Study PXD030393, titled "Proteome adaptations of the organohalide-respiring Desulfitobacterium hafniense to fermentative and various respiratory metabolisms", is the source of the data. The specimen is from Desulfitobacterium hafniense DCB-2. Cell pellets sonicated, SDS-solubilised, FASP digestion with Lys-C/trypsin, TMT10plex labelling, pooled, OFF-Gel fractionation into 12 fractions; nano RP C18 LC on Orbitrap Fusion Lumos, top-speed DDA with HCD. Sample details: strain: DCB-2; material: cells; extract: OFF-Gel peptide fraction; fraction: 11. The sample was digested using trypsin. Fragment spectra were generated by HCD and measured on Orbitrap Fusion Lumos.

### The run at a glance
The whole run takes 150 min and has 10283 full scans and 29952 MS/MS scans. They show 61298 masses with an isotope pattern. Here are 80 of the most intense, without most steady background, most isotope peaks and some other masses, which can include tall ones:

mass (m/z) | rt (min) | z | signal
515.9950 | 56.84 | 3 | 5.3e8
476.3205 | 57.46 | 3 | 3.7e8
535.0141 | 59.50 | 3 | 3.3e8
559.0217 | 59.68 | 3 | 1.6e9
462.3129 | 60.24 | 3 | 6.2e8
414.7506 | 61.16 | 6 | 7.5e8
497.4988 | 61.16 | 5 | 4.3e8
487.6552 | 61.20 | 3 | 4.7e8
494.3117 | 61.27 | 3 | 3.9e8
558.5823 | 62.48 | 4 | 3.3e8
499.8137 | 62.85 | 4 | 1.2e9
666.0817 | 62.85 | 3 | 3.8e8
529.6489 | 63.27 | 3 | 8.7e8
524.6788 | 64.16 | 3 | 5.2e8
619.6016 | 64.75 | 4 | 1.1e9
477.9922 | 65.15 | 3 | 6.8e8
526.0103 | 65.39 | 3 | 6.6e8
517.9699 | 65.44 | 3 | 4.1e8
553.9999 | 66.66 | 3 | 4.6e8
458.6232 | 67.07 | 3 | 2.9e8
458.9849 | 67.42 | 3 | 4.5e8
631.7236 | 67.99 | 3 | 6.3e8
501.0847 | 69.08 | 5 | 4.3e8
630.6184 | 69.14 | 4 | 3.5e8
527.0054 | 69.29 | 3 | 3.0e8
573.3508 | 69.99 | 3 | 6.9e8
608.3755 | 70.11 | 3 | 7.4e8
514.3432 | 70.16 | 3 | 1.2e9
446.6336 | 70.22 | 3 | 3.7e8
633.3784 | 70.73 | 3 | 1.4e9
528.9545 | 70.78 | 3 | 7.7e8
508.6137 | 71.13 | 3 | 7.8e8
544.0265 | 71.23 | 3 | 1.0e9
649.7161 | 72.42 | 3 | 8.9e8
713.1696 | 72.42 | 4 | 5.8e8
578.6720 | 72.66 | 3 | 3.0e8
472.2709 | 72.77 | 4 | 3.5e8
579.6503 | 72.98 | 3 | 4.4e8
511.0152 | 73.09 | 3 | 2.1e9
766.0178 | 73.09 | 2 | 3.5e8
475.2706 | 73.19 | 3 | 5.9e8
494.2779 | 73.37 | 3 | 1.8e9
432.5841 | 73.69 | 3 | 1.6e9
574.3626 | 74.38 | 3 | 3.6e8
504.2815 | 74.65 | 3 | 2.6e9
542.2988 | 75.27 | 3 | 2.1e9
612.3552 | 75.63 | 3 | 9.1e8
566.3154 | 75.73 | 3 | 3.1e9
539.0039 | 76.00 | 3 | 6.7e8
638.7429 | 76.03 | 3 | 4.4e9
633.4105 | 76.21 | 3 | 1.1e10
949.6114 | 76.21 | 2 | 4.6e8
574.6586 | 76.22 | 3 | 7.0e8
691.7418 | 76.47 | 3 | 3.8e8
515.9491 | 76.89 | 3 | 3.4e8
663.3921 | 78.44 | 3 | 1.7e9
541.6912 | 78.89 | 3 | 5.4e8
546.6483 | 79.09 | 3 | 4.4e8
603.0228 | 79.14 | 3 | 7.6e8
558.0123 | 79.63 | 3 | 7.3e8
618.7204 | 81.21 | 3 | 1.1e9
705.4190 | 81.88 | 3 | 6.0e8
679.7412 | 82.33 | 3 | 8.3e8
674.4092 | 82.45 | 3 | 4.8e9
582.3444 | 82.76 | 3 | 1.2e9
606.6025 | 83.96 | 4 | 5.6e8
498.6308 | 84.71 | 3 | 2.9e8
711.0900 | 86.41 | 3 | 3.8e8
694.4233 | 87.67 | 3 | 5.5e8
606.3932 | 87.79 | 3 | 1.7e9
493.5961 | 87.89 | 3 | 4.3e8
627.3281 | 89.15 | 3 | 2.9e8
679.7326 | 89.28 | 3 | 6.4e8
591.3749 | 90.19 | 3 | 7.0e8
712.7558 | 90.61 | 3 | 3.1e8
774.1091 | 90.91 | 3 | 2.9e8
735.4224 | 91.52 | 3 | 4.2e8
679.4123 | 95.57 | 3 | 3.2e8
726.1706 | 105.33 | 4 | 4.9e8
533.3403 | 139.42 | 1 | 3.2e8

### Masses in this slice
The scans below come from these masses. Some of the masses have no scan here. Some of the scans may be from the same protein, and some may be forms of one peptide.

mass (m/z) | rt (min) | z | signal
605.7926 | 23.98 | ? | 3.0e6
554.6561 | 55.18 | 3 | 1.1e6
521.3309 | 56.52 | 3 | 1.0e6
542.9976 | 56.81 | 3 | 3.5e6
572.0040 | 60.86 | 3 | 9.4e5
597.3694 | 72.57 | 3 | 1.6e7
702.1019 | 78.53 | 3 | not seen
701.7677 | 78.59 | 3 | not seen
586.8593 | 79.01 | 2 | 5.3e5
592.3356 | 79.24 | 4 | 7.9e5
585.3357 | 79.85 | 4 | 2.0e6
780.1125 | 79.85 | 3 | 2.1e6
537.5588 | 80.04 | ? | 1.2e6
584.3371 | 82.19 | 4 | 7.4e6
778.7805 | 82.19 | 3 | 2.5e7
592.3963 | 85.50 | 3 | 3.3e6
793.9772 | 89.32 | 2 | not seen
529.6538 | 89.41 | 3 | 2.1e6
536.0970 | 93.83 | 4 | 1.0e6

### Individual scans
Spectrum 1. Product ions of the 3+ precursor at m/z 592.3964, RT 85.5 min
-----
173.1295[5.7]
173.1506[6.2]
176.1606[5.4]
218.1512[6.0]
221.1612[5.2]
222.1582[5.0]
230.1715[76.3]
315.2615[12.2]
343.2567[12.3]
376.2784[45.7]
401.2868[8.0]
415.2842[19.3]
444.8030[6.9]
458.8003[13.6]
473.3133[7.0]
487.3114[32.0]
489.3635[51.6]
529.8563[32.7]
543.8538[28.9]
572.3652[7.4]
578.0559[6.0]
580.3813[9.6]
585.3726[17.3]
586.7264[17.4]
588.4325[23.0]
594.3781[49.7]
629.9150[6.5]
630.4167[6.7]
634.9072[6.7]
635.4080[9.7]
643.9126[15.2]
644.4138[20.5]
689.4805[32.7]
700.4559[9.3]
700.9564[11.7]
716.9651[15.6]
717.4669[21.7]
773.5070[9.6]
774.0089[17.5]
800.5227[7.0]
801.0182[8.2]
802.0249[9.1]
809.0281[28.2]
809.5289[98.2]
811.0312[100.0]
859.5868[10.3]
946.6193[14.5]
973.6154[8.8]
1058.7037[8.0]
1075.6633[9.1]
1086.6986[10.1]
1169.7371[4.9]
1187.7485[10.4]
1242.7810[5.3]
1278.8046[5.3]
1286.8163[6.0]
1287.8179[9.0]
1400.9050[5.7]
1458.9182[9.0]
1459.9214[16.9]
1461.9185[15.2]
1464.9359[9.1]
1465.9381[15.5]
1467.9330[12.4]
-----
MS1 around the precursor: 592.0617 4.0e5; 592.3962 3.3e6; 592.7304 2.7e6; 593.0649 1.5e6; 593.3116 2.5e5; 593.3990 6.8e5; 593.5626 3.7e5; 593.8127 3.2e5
Annotation:
ion	m/z
y1	376.28
y2	489.36
y3	588.43
y4	689.48
y6	859.59
y7	946.62
y8	1075.66
y9++	716.97
b1	343.26
b3++	415.28
b4++	458.80
b5	973.62
b5++	487.31
b6	1086.70
b6++	543.85
b7	1187.75
b7++	594.38
b8	1286.82
b8++	643.91
b9++	700.46
b7-H2O	1169.74
b7-H2O++	585.37
b8-H2O++	634.91
a1	315.26
a6	1058.70
prec-NH3+++	586.73
cleaved tag	230.17
b8-H2O++ isotope	635.41
b8++ isotope	644.41
b9++ isotope	700.96
y9++ isotope	717.47
b8 isotope	1287.82
Top hit: [TMT6plex]-IK[TMT6plex]ESGLTVLK[TMT6plex] [very strong, 99%]
Protein: Flavin reductase like domain-containing protein (Dhaf_2545, B8FV63)

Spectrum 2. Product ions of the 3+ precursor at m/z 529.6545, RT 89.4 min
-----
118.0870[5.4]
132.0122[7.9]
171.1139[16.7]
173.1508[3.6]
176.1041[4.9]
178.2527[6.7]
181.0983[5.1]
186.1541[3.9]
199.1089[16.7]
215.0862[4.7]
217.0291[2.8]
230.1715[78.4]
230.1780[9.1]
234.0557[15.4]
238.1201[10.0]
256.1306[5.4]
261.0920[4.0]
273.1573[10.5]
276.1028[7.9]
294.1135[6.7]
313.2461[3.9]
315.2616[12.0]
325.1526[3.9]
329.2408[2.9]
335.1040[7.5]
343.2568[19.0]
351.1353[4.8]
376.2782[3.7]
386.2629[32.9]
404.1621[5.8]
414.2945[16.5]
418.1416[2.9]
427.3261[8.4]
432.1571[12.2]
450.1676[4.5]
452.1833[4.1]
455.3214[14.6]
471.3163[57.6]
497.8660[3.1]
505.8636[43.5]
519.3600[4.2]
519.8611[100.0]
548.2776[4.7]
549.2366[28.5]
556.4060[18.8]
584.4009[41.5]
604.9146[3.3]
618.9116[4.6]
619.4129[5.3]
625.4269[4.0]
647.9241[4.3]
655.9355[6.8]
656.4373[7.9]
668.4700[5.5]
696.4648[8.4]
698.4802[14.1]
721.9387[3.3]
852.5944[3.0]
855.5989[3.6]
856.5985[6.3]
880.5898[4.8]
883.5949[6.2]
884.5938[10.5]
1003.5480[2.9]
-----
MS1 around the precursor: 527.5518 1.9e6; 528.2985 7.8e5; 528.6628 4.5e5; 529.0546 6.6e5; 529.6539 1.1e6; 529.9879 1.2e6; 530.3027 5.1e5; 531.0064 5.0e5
Annotation: none made
Top hit: no peptide assigned

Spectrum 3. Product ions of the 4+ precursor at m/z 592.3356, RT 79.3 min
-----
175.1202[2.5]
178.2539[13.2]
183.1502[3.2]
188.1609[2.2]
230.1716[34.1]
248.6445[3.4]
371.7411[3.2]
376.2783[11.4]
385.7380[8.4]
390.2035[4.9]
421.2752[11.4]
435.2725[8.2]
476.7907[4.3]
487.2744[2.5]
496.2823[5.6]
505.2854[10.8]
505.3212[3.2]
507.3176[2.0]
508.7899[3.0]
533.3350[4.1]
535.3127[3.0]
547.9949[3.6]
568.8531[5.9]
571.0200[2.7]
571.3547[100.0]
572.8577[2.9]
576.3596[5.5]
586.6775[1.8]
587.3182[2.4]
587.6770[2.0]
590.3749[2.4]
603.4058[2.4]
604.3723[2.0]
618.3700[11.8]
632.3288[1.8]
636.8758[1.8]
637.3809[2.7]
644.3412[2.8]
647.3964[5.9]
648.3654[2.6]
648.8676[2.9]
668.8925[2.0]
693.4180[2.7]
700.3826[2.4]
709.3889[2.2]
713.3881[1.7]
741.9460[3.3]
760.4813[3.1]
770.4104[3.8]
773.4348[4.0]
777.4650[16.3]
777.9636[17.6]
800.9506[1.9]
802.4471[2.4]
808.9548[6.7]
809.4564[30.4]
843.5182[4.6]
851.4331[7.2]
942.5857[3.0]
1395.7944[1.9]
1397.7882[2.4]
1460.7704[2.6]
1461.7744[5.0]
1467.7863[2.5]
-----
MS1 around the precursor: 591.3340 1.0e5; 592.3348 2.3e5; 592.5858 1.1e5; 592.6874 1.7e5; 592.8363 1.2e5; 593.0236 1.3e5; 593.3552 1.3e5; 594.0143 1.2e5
Annotation:
ion	m/z
y1	376.28
y4	851.43
y6++	648.37
b3	505.29
b4	618.37
b3-H2O	487.27
a4	590.37
cleaved tag	230.17
y6++ isotope	648.87
Top hit: [TMT6plex]-SSTIPINESK[TMT6plex]PC[Carbamidomethyl]W[Dioxidation]K[TMT6plex] [weak, 40%]
Protein: Transcriptional regulator, MerR family (Dhaf_4233, B8FUH0), if the peptide is right

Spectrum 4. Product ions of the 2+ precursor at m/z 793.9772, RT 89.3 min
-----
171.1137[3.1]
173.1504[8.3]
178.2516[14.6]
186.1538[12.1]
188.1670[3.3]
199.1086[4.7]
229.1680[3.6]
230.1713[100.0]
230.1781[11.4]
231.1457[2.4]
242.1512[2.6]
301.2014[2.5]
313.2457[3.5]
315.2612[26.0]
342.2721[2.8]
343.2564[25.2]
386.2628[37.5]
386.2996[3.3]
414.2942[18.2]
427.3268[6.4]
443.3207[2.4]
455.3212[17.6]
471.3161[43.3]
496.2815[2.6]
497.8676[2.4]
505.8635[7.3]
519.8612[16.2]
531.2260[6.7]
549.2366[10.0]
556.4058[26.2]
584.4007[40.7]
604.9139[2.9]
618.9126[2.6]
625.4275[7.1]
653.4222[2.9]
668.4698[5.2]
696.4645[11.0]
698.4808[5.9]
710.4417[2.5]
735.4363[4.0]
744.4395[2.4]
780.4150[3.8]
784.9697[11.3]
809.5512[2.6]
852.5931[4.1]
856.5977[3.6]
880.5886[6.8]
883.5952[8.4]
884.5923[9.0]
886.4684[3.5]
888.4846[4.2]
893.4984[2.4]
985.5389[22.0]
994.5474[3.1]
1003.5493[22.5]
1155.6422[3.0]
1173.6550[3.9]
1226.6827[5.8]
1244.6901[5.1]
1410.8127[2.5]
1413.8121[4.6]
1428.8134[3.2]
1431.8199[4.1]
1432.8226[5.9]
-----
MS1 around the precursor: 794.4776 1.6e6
Annotation:
ion	m/z
y5	549.24
y7	1003.55
y9	1173.66
y10	1244.69
b1	343.26
b2	414.29
b3	471.32
b4	584.40
b6++	519.86
b10++	735.44
y5-H2O	531.23
y6-H2O	888.48
y7-H2O	985.54
y9-H2O	1155.64
y10-H2O	1226.68
a1	315.26
a2	386.30
a3	443.32
a4	556.41
prec-H2O++	784.97
internal GL	171.11
internal AGL	242.15
internal PK[TMT6plex]-CO	427.33
internal PK[TMT6plex]	455.32
internal GLPK[TMT6plex]	625.43
internal PK[TMT6plex]P[Oxidation]TGC[Carbamidomethyl]	886.47
cleaved tag	230.17
Top hit: [TMT6plex]-IAGLPK[TMT6plex]P[Oxidation]TGC[Carbamidomethyl]V [weak, 60%]
Protein: Sulfur relay protein, TusE/DsrC/DsvC family (Dhaf_0261, B8G0R0), if the peptide is right

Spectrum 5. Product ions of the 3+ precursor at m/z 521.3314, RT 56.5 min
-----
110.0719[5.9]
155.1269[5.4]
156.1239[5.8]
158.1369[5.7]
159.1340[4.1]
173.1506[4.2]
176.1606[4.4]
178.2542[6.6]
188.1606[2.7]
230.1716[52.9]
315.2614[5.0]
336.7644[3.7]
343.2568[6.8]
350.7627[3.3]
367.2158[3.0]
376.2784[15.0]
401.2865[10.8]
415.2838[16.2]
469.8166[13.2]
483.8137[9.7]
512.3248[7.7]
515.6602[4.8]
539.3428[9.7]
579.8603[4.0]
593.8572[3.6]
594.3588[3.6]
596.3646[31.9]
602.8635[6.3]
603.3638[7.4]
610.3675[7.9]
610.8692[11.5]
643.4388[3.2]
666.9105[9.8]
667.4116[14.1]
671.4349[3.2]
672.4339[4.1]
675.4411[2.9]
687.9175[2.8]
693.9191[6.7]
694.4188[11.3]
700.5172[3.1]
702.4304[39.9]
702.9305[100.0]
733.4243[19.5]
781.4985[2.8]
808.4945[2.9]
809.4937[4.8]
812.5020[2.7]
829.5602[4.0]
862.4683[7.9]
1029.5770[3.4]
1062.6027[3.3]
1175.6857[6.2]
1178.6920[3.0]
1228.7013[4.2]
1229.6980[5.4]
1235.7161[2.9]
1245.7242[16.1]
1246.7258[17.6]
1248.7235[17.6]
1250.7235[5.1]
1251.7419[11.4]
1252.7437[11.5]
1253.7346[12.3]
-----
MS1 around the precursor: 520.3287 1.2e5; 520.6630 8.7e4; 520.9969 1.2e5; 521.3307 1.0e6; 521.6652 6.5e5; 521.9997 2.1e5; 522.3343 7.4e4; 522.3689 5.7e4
Annotation:
ion	m/z
y1	376.28
y2	539.34
y3	596.36
y4	733.42
y4++	367.22
y5	862.47
y6++	610.37
b1	343.26
b2	700.52
b2++	350.76
b3	829.56
b3++	415.28
b4++	483.81
b5++	512.32
b6++	593.86
a1	315.26
prec-NH3+++	515.66
immonium H	110.07
cleaved tag	230.17
b6++ isotope	594.36
y6++ isotope	610.87
Top hit: [TMT6plex]-LK[TMT6plex]EHGYK[TMT6plex] [very strong, 99%]
Protein: GCN5-related N-acetyltransferase (Dhaf_3986, B8FSY3)

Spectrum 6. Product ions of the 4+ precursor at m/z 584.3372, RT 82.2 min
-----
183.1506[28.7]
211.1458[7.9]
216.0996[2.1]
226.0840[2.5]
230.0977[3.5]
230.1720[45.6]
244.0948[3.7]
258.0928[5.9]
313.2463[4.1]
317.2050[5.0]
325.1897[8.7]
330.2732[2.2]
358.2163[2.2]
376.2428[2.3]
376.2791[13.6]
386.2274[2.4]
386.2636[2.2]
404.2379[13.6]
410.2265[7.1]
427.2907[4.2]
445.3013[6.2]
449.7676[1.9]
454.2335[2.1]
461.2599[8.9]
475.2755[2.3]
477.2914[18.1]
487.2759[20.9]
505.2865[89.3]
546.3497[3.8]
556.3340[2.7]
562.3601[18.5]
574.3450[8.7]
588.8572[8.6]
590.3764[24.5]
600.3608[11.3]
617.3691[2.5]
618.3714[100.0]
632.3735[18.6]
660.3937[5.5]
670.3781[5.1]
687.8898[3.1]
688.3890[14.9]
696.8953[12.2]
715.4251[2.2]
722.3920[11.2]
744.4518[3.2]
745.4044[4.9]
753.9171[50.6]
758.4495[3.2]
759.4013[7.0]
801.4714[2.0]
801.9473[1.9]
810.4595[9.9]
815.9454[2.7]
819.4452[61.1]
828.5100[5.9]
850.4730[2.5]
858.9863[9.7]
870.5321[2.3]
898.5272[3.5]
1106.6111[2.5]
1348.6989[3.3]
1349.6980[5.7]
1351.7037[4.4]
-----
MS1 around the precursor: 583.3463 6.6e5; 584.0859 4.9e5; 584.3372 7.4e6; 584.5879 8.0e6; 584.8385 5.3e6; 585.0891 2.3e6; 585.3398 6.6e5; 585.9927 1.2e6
Annotation:
ion	m/z
y1	376.28
y2	562.36
y3	722.39
y4	819.45
y4++	410.23
y5++	588.86
y6++	632.37
y7++	696.90
y8++	753.92
y9++	810.46
y10++	858.99
b1	317.21
b2	404.24
b3	505.29
b4	618.37
b5	715.43
b6	828.51
b10++	758.45
y7-H2O++	687.89
y8-NH3++	745.40
y9-NH3++	801.95
y10-NH3++	850.47
b2-H2O	386.23
b3-H2O	487.28
b4-H2O	600.36
a2	376.24
a3	477.29
a4	590.38
internal IP-CO	183.15
internal IP	211.15
internal NE-CO	216.10
internal NE-H2O	226.08
internal PC[Carbamidomethyl]-CO	230.10
internal NE	244.09
internal PC[Carbamidomethyl]	258.09
internal PIN	325.19
internal SK[TMT6plex]-H2O	427.29
internal SK[TMT6plex]	445.30
internal PINE	454.23
internal ESK[TMT6plex]-H2O	556.33
internal ESK[TMT6plex]	574.35
internal NESK[TMT6plex]	688.39
internal PINESK[TMT6plex]	898.53
cleaved tag	230.17
Top hit: [TMT6plex]-SSTIPINESK[TMT6plex]PC[Carbamidomethyl]WK[TMT6plex] [very strong, 99%]
Protein: Transcriptional regulator, MerR family (Dhaf_4233, B8FUH0)

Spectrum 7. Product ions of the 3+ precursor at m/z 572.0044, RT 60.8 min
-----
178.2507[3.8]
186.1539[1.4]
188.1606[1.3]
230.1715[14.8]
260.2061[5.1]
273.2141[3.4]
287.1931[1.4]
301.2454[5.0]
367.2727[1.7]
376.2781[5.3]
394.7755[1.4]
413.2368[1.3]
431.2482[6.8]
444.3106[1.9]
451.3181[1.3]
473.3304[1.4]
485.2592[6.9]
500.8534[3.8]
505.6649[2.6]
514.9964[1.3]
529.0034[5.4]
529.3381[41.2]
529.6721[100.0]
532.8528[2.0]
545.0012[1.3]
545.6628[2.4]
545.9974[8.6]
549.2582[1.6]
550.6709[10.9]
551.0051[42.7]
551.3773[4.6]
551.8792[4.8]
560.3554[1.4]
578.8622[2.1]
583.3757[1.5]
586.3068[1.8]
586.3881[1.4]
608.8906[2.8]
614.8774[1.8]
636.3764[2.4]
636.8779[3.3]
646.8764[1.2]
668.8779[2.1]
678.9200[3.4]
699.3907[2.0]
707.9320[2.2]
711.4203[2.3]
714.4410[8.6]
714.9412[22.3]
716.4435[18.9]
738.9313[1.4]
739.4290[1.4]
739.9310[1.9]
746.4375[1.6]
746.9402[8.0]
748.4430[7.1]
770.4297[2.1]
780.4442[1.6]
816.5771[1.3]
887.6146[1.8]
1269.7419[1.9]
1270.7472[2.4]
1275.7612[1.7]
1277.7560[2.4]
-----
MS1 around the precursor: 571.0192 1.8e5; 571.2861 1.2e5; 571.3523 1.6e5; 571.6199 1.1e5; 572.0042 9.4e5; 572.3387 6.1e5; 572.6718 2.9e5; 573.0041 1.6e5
Annotation:
ion	m/z
y1	376.28
y2++	367.27
y5++	532.85
y6++	583.38
b1	287.19
b3	549.26
y3-CH4SO	816.58
y4-CH4SO	887.61
y5-CH4SO++	500.85
y6-CH4SO++	551.38
b3-CH4SO	485.26
b4-CH4SO	586.31
b5-CH4SO	699.39
b6-CH4SO	770.43
prec-CH4SO+++	550.67
cleaved tag	230.17
y6-CH4SO++ isotope	551.88
Top hit: [TMT6plex]-GM[Oxidation]DTLAM[Oxidation]K[TMT6plex]K[TMT6plex] [weak, 55%]
Protein: Serine hydroxymethyltransferase (glyA, B8FZ69), if the peptide is right

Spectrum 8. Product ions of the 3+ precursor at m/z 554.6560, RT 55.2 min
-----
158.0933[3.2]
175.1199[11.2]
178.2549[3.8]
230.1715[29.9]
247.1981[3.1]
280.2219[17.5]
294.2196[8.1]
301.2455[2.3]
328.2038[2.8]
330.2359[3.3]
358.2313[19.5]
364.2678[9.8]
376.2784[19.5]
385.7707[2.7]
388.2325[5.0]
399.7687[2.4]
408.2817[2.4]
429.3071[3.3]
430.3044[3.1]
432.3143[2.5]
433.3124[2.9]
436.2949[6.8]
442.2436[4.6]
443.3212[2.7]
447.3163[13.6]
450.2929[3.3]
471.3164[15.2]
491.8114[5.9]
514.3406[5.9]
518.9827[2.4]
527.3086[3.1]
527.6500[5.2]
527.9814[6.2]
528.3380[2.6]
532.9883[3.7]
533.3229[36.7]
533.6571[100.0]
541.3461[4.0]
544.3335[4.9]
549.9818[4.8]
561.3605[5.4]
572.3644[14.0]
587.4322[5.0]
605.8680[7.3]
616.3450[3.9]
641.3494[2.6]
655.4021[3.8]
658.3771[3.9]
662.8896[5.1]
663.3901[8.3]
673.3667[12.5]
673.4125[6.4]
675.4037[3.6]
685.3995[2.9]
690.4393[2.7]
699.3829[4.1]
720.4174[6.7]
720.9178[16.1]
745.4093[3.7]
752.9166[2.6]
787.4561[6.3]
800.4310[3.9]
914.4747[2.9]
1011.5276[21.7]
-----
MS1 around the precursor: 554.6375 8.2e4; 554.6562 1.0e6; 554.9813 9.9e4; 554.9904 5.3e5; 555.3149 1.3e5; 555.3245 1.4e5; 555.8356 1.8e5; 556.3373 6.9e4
Annotation:
ion	m/z
y1	175.12
y3	388.23
y5	616.35
b1	587.43
b1++	294.22
b3++	399.77
b4++	450.29
y1-NH3	158.09
y6-CH4SO	699.38
y7-CH4SO	800.43
y8-CH4SO	914.47
y9-CH4SO	1011.53
prec-CH4SO+++	533.32
cleaved tag	230.17
Top hit: [TMT6plex]-K[TMT6plex]PNTM[Oxidation]VENVR [moderate, 70%]
Protein: Type I restriction enzyme endonuclease subunit (Dhaf_3955, B8FSI0), if the peptide is right

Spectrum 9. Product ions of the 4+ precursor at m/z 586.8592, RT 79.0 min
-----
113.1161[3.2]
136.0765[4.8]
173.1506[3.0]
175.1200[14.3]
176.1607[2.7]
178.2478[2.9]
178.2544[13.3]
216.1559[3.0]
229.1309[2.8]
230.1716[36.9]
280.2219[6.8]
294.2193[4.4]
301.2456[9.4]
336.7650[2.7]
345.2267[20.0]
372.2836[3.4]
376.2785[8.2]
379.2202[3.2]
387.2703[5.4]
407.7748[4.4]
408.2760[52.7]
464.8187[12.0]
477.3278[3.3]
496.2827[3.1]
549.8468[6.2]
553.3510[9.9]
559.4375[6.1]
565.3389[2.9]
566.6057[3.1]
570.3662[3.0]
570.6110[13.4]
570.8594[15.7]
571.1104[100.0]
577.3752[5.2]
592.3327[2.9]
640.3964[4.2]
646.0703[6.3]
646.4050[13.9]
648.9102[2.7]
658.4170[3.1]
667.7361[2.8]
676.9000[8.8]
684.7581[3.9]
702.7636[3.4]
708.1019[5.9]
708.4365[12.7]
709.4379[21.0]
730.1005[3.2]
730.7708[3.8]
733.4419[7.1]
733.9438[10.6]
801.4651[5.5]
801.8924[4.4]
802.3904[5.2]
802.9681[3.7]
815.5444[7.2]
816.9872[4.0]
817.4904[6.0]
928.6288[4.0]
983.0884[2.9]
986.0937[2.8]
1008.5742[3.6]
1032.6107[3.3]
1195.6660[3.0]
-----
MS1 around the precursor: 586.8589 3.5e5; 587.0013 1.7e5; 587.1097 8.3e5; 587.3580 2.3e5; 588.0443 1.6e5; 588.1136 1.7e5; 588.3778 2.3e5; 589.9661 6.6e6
Annotation:
ion	m/z
y1	175.12
y3	345.23
b1++	294.22
b3	815.54
b3++	408.28
b4	928.63
b4++	464.82
b6++	577.38
y2-NH3	229.13
a1	559.44
prec-CH4SO++++	570.86
cleaved tag	230.17
Top hit: [TMT6plex]-K[TMT6plex]IDLPQM[Oxidation]NK[TMT6plex]LDVAR [moderate, 80%]
Protein: Coenzyme A biosynthesis bifunctional protein CoaBC (coaBC, B8FSC0), if the peptide is right

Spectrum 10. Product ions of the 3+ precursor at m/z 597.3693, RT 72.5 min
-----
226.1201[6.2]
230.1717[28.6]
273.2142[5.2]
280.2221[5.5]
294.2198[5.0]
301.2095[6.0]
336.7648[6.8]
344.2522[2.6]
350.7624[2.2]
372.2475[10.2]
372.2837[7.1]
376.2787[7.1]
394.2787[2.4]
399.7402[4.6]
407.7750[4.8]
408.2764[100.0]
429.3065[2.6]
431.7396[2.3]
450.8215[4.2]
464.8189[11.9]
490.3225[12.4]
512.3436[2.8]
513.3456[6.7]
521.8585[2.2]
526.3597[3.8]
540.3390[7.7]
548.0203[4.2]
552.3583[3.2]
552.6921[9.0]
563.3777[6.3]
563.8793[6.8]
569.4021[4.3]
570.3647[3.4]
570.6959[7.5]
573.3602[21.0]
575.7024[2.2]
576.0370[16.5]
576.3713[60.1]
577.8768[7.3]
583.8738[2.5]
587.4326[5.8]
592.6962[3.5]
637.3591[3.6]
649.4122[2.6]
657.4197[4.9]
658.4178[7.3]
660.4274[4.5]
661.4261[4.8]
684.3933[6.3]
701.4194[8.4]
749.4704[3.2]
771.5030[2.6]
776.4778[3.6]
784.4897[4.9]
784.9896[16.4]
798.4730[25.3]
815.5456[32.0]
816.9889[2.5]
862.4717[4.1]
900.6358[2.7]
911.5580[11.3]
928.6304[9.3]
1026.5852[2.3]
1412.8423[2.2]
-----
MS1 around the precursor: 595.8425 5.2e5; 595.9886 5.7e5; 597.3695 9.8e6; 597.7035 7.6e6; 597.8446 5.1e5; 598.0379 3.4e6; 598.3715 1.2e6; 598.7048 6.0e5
Annotation:
ion	m/z
y1	376.28
y2	490.32
y3	637.36
y5	862.47
y5++	431.74
b1	587.43
b1++	294.22
b2++	350.76
b3	815.55
b3++	408.28
b4	928.63
b4++	464.82
b5++	513.35
y3-CH4SO	573.36
y4-CH4SO	701.42
y5-CH4SO	798.47
y5-CH4SO++	399.74
y6-CH4SO	911.56
y7-CH4SO	1026.59
a4	900.64
prec-CH4SO+++	576.04
cleaved tag	230.17
Top hit: [TMT6plex]-K[TMT6plex]IDLPQM[Oxidation]NK[TMT6plex] [very strong, 99%]
Protein: Coenzyme A biosynthesis bifunctional protein CoaBC (coaBC, B8FSC0)

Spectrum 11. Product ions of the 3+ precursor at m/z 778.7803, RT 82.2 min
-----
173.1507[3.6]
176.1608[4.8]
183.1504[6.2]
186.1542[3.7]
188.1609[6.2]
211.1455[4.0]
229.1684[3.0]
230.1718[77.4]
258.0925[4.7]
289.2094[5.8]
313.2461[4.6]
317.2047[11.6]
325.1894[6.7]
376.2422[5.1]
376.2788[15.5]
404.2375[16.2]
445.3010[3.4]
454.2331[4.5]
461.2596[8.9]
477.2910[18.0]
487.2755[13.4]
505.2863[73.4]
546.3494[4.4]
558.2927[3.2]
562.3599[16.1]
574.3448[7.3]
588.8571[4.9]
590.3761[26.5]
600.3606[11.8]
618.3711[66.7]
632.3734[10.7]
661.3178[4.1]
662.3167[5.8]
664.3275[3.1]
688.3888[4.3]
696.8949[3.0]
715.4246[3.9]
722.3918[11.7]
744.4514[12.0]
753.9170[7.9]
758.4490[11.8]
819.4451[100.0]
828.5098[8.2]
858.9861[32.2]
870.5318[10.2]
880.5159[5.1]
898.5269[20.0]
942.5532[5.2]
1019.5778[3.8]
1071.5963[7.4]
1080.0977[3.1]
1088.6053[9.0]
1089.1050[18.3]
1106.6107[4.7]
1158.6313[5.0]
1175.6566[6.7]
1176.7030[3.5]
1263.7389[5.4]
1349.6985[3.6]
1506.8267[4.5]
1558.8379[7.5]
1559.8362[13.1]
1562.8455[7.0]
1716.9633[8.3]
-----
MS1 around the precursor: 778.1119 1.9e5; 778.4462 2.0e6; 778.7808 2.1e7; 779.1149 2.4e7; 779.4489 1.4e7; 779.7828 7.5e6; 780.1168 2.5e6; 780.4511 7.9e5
Same neutral mass as scan 6, at another charge and at about the same time. The peaks in common include that scan's y2, y3, y4, y5++, y6++, y7++, y8++ and y10++.
Annotation:
ion	m/z
y1	376.28
y2	562.36
y3	722.39
y4	819.45
y5	1176.70
y5++	588.86
y6	1263.74
y6++	632.37
y7++	696.89
y8	1506.83
y8++	753.92
y10	1716.96
y10++	858.99
b1	317.20
b2	404.24
b3	505.29
b4	618.37
b5	715.42
b6	828.51
b7	942.55
b8	1071.60
b9	1158.63
b10++	758.45
b3-H2O	487.28
b4-H2O	600.36
a1	289.21
a2	376.24
a3	477.29
a4	590.38
internal IP-CO	183.15
internal IP	211.15
internal PC[Carbamidomethyl]	258.09
internal PIN	325.19
internal SK[TMT6plex]	445.30
internal PINE	454.23
internal ESK[TMT6plex]	574.34
internal NESK[TMT6plex]	688.39
internal PINESK[TMT6plex]	898.53
cleaved tag	230.17
Top hit: [TMT6plex]-SSTIPINESK[TMT6plex]PC[Carbamidomethyl]WK[TMT6plex] [very strong, 99%]
Protein: Transcriptional regulator, MerR family (Dhaf_4233, B8FUH0)

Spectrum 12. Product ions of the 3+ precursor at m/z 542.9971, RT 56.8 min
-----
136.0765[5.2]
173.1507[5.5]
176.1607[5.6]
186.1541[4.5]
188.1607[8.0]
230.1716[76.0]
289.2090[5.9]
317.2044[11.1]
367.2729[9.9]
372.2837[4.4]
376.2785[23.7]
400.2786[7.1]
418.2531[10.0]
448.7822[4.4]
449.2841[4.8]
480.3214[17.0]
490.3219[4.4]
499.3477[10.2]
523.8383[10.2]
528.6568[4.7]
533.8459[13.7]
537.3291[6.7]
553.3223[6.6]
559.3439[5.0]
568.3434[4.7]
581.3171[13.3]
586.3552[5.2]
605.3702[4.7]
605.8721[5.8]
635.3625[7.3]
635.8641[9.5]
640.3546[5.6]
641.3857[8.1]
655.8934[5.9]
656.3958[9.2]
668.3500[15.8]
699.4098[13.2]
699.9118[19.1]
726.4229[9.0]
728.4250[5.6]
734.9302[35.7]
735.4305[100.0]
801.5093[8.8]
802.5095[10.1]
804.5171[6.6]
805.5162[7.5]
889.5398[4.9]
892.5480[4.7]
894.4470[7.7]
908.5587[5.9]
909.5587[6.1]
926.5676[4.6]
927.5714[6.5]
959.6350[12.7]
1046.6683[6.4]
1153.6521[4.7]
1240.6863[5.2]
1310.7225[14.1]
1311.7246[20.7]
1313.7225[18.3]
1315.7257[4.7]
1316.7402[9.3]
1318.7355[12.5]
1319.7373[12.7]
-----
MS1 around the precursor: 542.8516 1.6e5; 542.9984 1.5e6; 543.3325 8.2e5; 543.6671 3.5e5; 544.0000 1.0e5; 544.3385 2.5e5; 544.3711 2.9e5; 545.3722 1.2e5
Annotation:
ion	m/z
y1	376.28
y2++	367.27
y4	959.64
y4++	480.32
y5	1046.67
y5++	523.84
y6++	605.37
y7++	655.89
b1	317.20
b2	418.25
b3	581.32
b4	668.35
b6	894.45
a1	289.21
a3	553.32
a4	640.35
immonium Y	136.08
cleaved tag	230.17
y6++ isotope	605.87
y7++ isotope	656.40
Top hit: [TMT6plex]-STYSPEK[TMT6plex]K[TMT6plex] [very strong, 99%]
Protein: Transcriptional regulator, GntR family (Dhaf_4635, B8FXN5)

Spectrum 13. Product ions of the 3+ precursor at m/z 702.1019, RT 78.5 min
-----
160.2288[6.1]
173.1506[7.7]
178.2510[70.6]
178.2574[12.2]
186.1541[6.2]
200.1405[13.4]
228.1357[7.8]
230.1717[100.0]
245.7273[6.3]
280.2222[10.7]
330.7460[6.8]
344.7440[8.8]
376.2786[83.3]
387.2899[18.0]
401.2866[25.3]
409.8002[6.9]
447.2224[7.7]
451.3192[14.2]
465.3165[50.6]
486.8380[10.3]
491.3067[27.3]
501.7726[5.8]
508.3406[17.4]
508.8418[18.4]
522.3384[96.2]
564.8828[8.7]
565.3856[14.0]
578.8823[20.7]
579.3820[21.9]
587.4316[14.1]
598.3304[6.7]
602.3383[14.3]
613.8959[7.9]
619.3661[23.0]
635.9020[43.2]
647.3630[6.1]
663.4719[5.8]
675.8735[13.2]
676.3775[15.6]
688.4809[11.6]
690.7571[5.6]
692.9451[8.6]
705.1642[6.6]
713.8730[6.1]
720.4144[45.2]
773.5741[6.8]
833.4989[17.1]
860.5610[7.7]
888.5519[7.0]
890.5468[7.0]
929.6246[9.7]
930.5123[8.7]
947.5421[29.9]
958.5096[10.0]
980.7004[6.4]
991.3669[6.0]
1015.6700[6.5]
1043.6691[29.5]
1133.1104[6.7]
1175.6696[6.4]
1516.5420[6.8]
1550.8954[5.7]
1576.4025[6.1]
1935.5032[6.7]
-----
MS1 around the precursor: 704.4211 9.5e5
Annotation:
ion	m/z
y1	376.28
y2	491.31
y3	619.37
y4	720.41
y5	833.50
y6	947.54
b1	587.43
b2	688.48
b2++	344.74
b3++	401.29
b4	929.62
b4++	465.32
b5	1043.67
b5++	522.34
b6++	578.88
b7++	635.90
y3-NH3	602.34
y6-NH3	930.51
a3	773.57
a5	1015.67
internal NI-CO	200.14
internal NI	228.14
cleaved tag	230.17
b6++ isotope	579.38
Top hit: [TMT6plex]-K[TMT6plex]TLQNINLTQDK[TMT6plex] as its M+1 isotope [very strong, 99%]
Protein: DUF1232 domain-containing protein (Dhaf_0867, B8FX44)

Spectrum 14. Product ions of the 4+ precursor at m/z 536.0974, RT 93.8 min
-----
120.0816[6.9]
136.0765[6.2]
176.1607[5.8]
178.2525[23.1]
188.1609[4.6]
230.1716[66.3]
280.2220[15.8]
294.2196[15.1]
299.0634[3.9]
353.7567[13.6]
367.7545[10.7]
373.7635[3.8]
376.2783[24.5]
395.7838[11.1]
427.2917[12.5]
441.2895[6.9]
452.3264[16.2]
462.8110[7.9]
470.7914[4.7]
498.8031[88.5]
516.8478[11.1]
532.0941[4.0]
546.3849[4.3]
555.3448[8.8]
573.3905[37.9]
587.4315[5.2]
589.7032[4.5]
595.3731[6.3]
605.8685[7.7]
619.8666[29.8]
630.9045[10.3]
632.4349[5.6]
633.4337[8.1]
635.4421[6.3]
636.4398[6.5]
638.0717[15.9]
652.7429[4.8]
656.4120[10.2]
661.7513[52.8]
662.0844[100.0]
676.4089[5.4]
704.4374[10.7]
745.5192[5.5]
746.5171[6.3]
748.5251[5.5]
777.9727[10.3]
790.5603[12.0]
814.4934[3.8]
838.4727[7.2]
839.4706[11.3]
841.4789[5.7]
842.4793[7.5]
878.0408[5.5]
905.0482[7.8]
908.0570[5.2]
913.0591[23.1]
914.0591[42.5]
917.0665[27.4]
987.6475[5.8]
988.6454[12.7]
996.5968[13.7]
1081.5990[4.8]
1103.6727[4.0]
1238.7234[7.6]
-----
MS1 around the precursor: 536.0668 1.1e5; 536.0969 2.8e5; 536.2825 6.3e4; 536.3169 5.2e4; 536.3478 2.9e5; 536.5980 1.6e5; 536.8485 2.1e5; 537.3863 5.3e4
Annotation:
ion	m/z
y1	376.28
y3	790.56
y3++	395.78
y4++	452.33
y5++	516.85
y6++	573.39
y7++	630.90
y8++	704.44
y9++	777.97
b1	587.43
b1++	294.22
b2++	367.75
b3++	441.29
b4	996.60
b4++	498.80
b5++	555.34
b6	1238.72
b6++	619.87
b7++	676.41
immonium F	120.08
cleaved tag	230.17
Top hit: [TMT6plex]-K[TMT6plex]FFDLEIGK[TMT6plex]K[TMT6plex] [very strong, 99%]
Protein: Transcriptional regulator, GntR family (Dhaf_4635, B8FXN5)

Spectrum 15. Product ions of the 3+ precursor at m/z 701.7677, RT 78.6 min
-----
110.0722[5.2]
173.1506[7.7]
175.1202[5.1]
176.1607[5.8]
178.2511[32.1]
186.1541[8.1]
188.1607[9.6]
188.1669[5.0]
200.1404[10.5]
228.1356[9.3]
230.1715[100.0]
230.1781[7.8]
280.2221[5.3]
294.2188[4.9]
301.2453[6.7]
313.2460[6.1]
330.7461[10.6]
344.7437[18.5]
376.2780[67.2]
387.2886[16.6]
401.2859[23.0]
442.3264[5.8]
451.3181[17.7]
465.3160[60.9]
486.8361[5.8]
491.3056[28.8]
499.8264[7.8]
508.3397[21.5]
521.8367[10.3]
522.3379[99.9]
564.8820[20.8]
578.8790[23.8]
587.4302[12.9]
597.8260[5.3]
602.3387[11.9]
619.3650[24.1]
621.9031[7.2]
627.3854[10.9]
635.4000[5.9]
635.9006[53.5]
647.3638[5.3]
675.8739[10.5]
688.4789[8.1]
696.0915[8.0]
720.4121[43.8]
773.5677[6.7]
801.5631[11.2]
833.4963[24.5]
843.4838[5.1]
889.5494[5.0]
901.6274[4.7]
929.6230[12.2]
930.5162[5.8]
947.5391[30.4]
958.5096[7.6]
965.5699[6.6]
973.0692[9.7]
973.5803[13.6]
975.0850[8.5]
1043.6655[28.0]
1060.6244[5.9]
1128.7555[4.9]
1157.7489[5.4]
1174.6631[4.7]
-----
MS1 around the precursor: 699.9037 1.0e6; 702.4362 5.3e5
Annotation:
ion	m/z
y1	376.28
y2	491.31
y3	619.37
y4	720.41
y5	833.50
y6	947.54
y7	1060.62
y8	1174.66
b1	587.43
b1++	294.22
b2	688.48
b2++	344.74
b3	801.56
b3++	401.29
b4	929.62
b4++	465.32
b5	1043.67
b5++	522.34
b6++	578.88
b7++	635.90
y3-NH3	602.34
y6-NH3	930.52
b7-NH3++	627.39
a3	773.57
a4	901.63
prec-NH3+++	696.09
internal NI-CO	200.14
internal NI	228.14
cleaved tag	230.17
Top hit: [TMT6plex]-K[TMT6plex]TLQNINLTQDK[TMT6plex] [very strong, 99%]
Protein: DUF1232 domain-containing protein (Dhaf_0867, B8FX44)

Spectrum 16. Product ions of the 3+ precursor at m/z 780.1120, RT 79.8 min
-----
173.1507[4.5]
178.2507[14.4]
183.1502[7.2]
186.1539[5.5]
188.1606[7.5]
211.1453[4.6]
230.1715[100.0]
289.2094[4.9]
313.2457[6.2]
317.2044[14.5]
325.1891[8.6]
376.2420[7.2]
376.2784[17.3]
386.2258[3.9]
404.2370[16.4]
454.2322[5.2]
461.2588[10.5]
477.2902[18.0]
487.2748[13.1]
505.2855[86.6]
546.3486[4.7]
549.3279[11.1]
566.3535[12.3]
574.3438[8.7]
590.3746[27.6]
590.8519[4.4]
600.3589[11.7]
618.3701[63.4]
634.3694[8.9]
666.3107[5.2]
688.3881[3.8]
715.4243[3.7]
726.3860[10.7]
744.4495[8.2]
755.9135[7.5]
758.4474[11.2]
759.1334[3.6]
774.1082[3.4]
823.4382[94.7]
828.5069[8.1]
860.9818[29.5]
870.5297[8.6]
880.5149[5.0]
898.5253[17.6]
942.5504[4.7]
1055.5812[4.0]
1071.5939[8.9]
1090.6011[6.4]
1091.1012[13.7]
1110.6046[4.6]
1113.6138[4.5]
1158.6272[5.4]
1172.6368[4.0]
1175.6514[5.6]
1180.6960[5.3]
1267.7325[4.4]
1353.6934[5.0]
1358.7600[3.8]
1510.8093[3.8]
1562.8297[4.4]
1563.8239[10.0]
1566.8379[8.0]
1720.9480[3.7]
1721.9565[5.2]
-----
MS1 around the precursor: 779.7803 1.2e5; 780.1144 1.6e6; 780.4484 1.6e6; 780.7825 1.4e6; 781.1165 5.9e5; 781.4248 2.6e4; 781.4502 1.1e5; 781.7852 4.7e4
Compared with scan 6, the neutral mass is about 3.99 Da heavier. Recurring here: scan 6's b1, b2, b3, b4, b5, b6, b10++ and y1. Shifted by that mass, divided by the ion's charge: that scan's y2 to 566.35, y3 to 726.39, y4 to 823.44, y5++ to 590.85, y6++ to 634.37.
Annotation:
ion	m/z
y1	376.28
y2	566.35
y3	726.39
y4	823.44
y5	1180.70
y5++	590.85
y6	1267.73
y6++	634.37
y8	1510.81
y8++	755.91
y10	1720.95
y10++	860.98
b1	317.20
b2	404.24
b3	505.29
b4	618.37
b5	715.42
b6	828.51
b7	942.55
b8	1071.59
b9	1158.63
b10++	758.45
y2-NH3	549.33
b2-H2O	386.23
b3-H2O	487.27
b4-H2O	600.36
a1	289.21
a2	376.24
a3	477.29
a4	590.37
prec-H2O+++	774.11
internal IP-CO	183.15
internal IP	211.15
internal PIN	325.19
internal PINE	454.23
internal ESK[TMT6plex]	574.34
internal NESK[TMT6plex]	688.39
internal PINESK[TMT6plex]	898.53
cleaved tag	230.17
y10 isotope	1721.96
Top hit: [TMT6plex]-SSTIPINESK[TMT6plex]PC[Carbamidomethyl]W[Trp->Kynurenin]K[TMT6plex] [strong, 90%]
Protein: Transcriptional regulator, MerR family (Dhaf_4233, B8FUH0)

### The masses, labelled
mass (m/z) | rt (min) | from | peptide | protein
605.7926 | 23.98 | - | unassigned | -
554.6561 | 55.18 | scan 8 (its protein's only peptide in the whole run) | [TMT6plex]-K[TMT6plex]PNTM[Oxidation]VENVR (uncertain) | Type I restriction enzyme endonuclease subunit (B8FSI0), if the peptide is right (rests on one peptide)
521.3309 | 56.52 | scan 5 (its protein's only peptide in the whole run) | [TMT6plex]-LK[TMT6plex]EHGYK[TMT6plex] | GCN5-related N-acetyltransferase (B8FSY3) (rests on one peptide)
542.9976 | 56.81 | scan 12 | [TMT6plex]-STYSPEK[TMT6plex]K[TMT6plex] | Transcriptional regulator, GntR family (B8FXN5)
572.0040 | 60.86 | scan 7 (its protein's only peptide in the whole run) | [TMT6plex]-GM[Oxidation]DTLAM[Oxidation]K[TMT6plex]K[TMT6plex] (uncertain) | glyA, if the peptide is right (rests on one peptide)
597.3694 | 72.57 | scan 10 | [TMT6plex]-K[TMT6plex]IDLPQM[Oxidation]NK[TMT6plex] | coaBC
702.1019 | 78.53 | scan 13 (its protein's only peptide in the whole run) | [TMT6plex]-K[TMT6plex]TLQNINLTQDK[TMT6plex] as its M+1 isotope | DUF1232 domain-containing protein (B8FX44) (rests on one peptide)
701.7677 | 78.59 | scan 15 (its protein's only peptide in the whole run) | [TMT6plex]-K[TMT6plex]TLQNINLTQDK[TMT6plex] | DUF1232 domain-containing protein (B8FX44) (rests on one peptide)
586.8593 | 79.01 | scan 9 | [TMT6plex]-K[TMT6plex]IDLPQM[Oxidation]NK[TMT6plex]LDVAR (uncertain) | coaBC, if the peptide is right
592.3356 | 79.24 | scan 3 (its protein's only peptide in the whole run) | [TMT6plex]-SSTIPINESK[TMT6plex]PC[Carbamidomethyl]W[Dioxidation]K[TMT6plex] (only a guess) | Transcriptional regulator, MerR family (B8FUH0), if the peptide is right (rests on one peptide)
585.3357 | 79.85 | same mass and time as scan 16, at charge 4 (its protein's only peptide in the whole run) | [TMT6plex]-SSTIPINESK[TMT6plex]PC[Carbamidomethyl]W[Trp->Kynurenin]K[TMT6plex] | Transcriptional regulator, MerR family (B8FUH0) (rests on one peptide)
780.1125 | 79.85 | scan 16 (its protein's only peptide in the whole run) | [TMT6plex]-SSTIPINESK[TMT6plex]PC[Carbamidomethyl]W[Trp->Kynurenin]K[TMT6plex] | Transcriptional regulator, MerR family (B8FUH0) (rests on one peptide)
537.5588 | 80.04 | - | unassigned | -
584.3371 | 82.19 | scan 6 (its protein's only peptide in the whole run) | [TMT6plex]-SSTIPINESK[TMT6plex]PC[Carbamidomethyl]WK[TMT6plex] | Transcriptional regulator, MerR family (B8FUH0) (rests on one peptide)
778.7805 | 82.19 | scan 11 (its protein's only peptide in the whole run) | [TMT6plex]-SSTIPINESK[TMT6plex]PC[Carbamidomethyl]WK[TMT6plex] | Transcriptional regulator, MerR family (B8FUH0) (rests on one peptide)
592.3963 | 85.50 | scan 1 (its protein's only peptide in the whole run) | [TMT6plex]-IK[TMT6plex]ESGLTVLK[TMT6plex] | Flavin reductase like domain-containing protein (B8FV63) (rests on one peptide)
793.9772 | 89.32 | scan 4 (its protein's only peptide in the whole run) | [TMT6plex]-IAGLPK[TMT6plex]P[Oxidation]TGC[Carbamidomethyl]V (uncertain) | Sulfur relay protein, TusE/DsrC/DsvC family (B8G0R0), if the peptide is right (rests on one peptide)
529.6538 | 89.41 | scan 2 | unassigned | -
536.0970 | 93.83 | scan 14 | [TMT6plex]-K[TMT6plex]FFDLEIGK[TMT6plex]K[TMT6plex] | Transcriptional regulator, GntR family (B8FXN5)

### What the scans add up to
- Scans 12 and 14: 2 peptides of Transcriptional regulator, GntR family (Dhaf_4635, B8FXN5). These scans cover residues 143-152 and 209-216 of its 250 residues.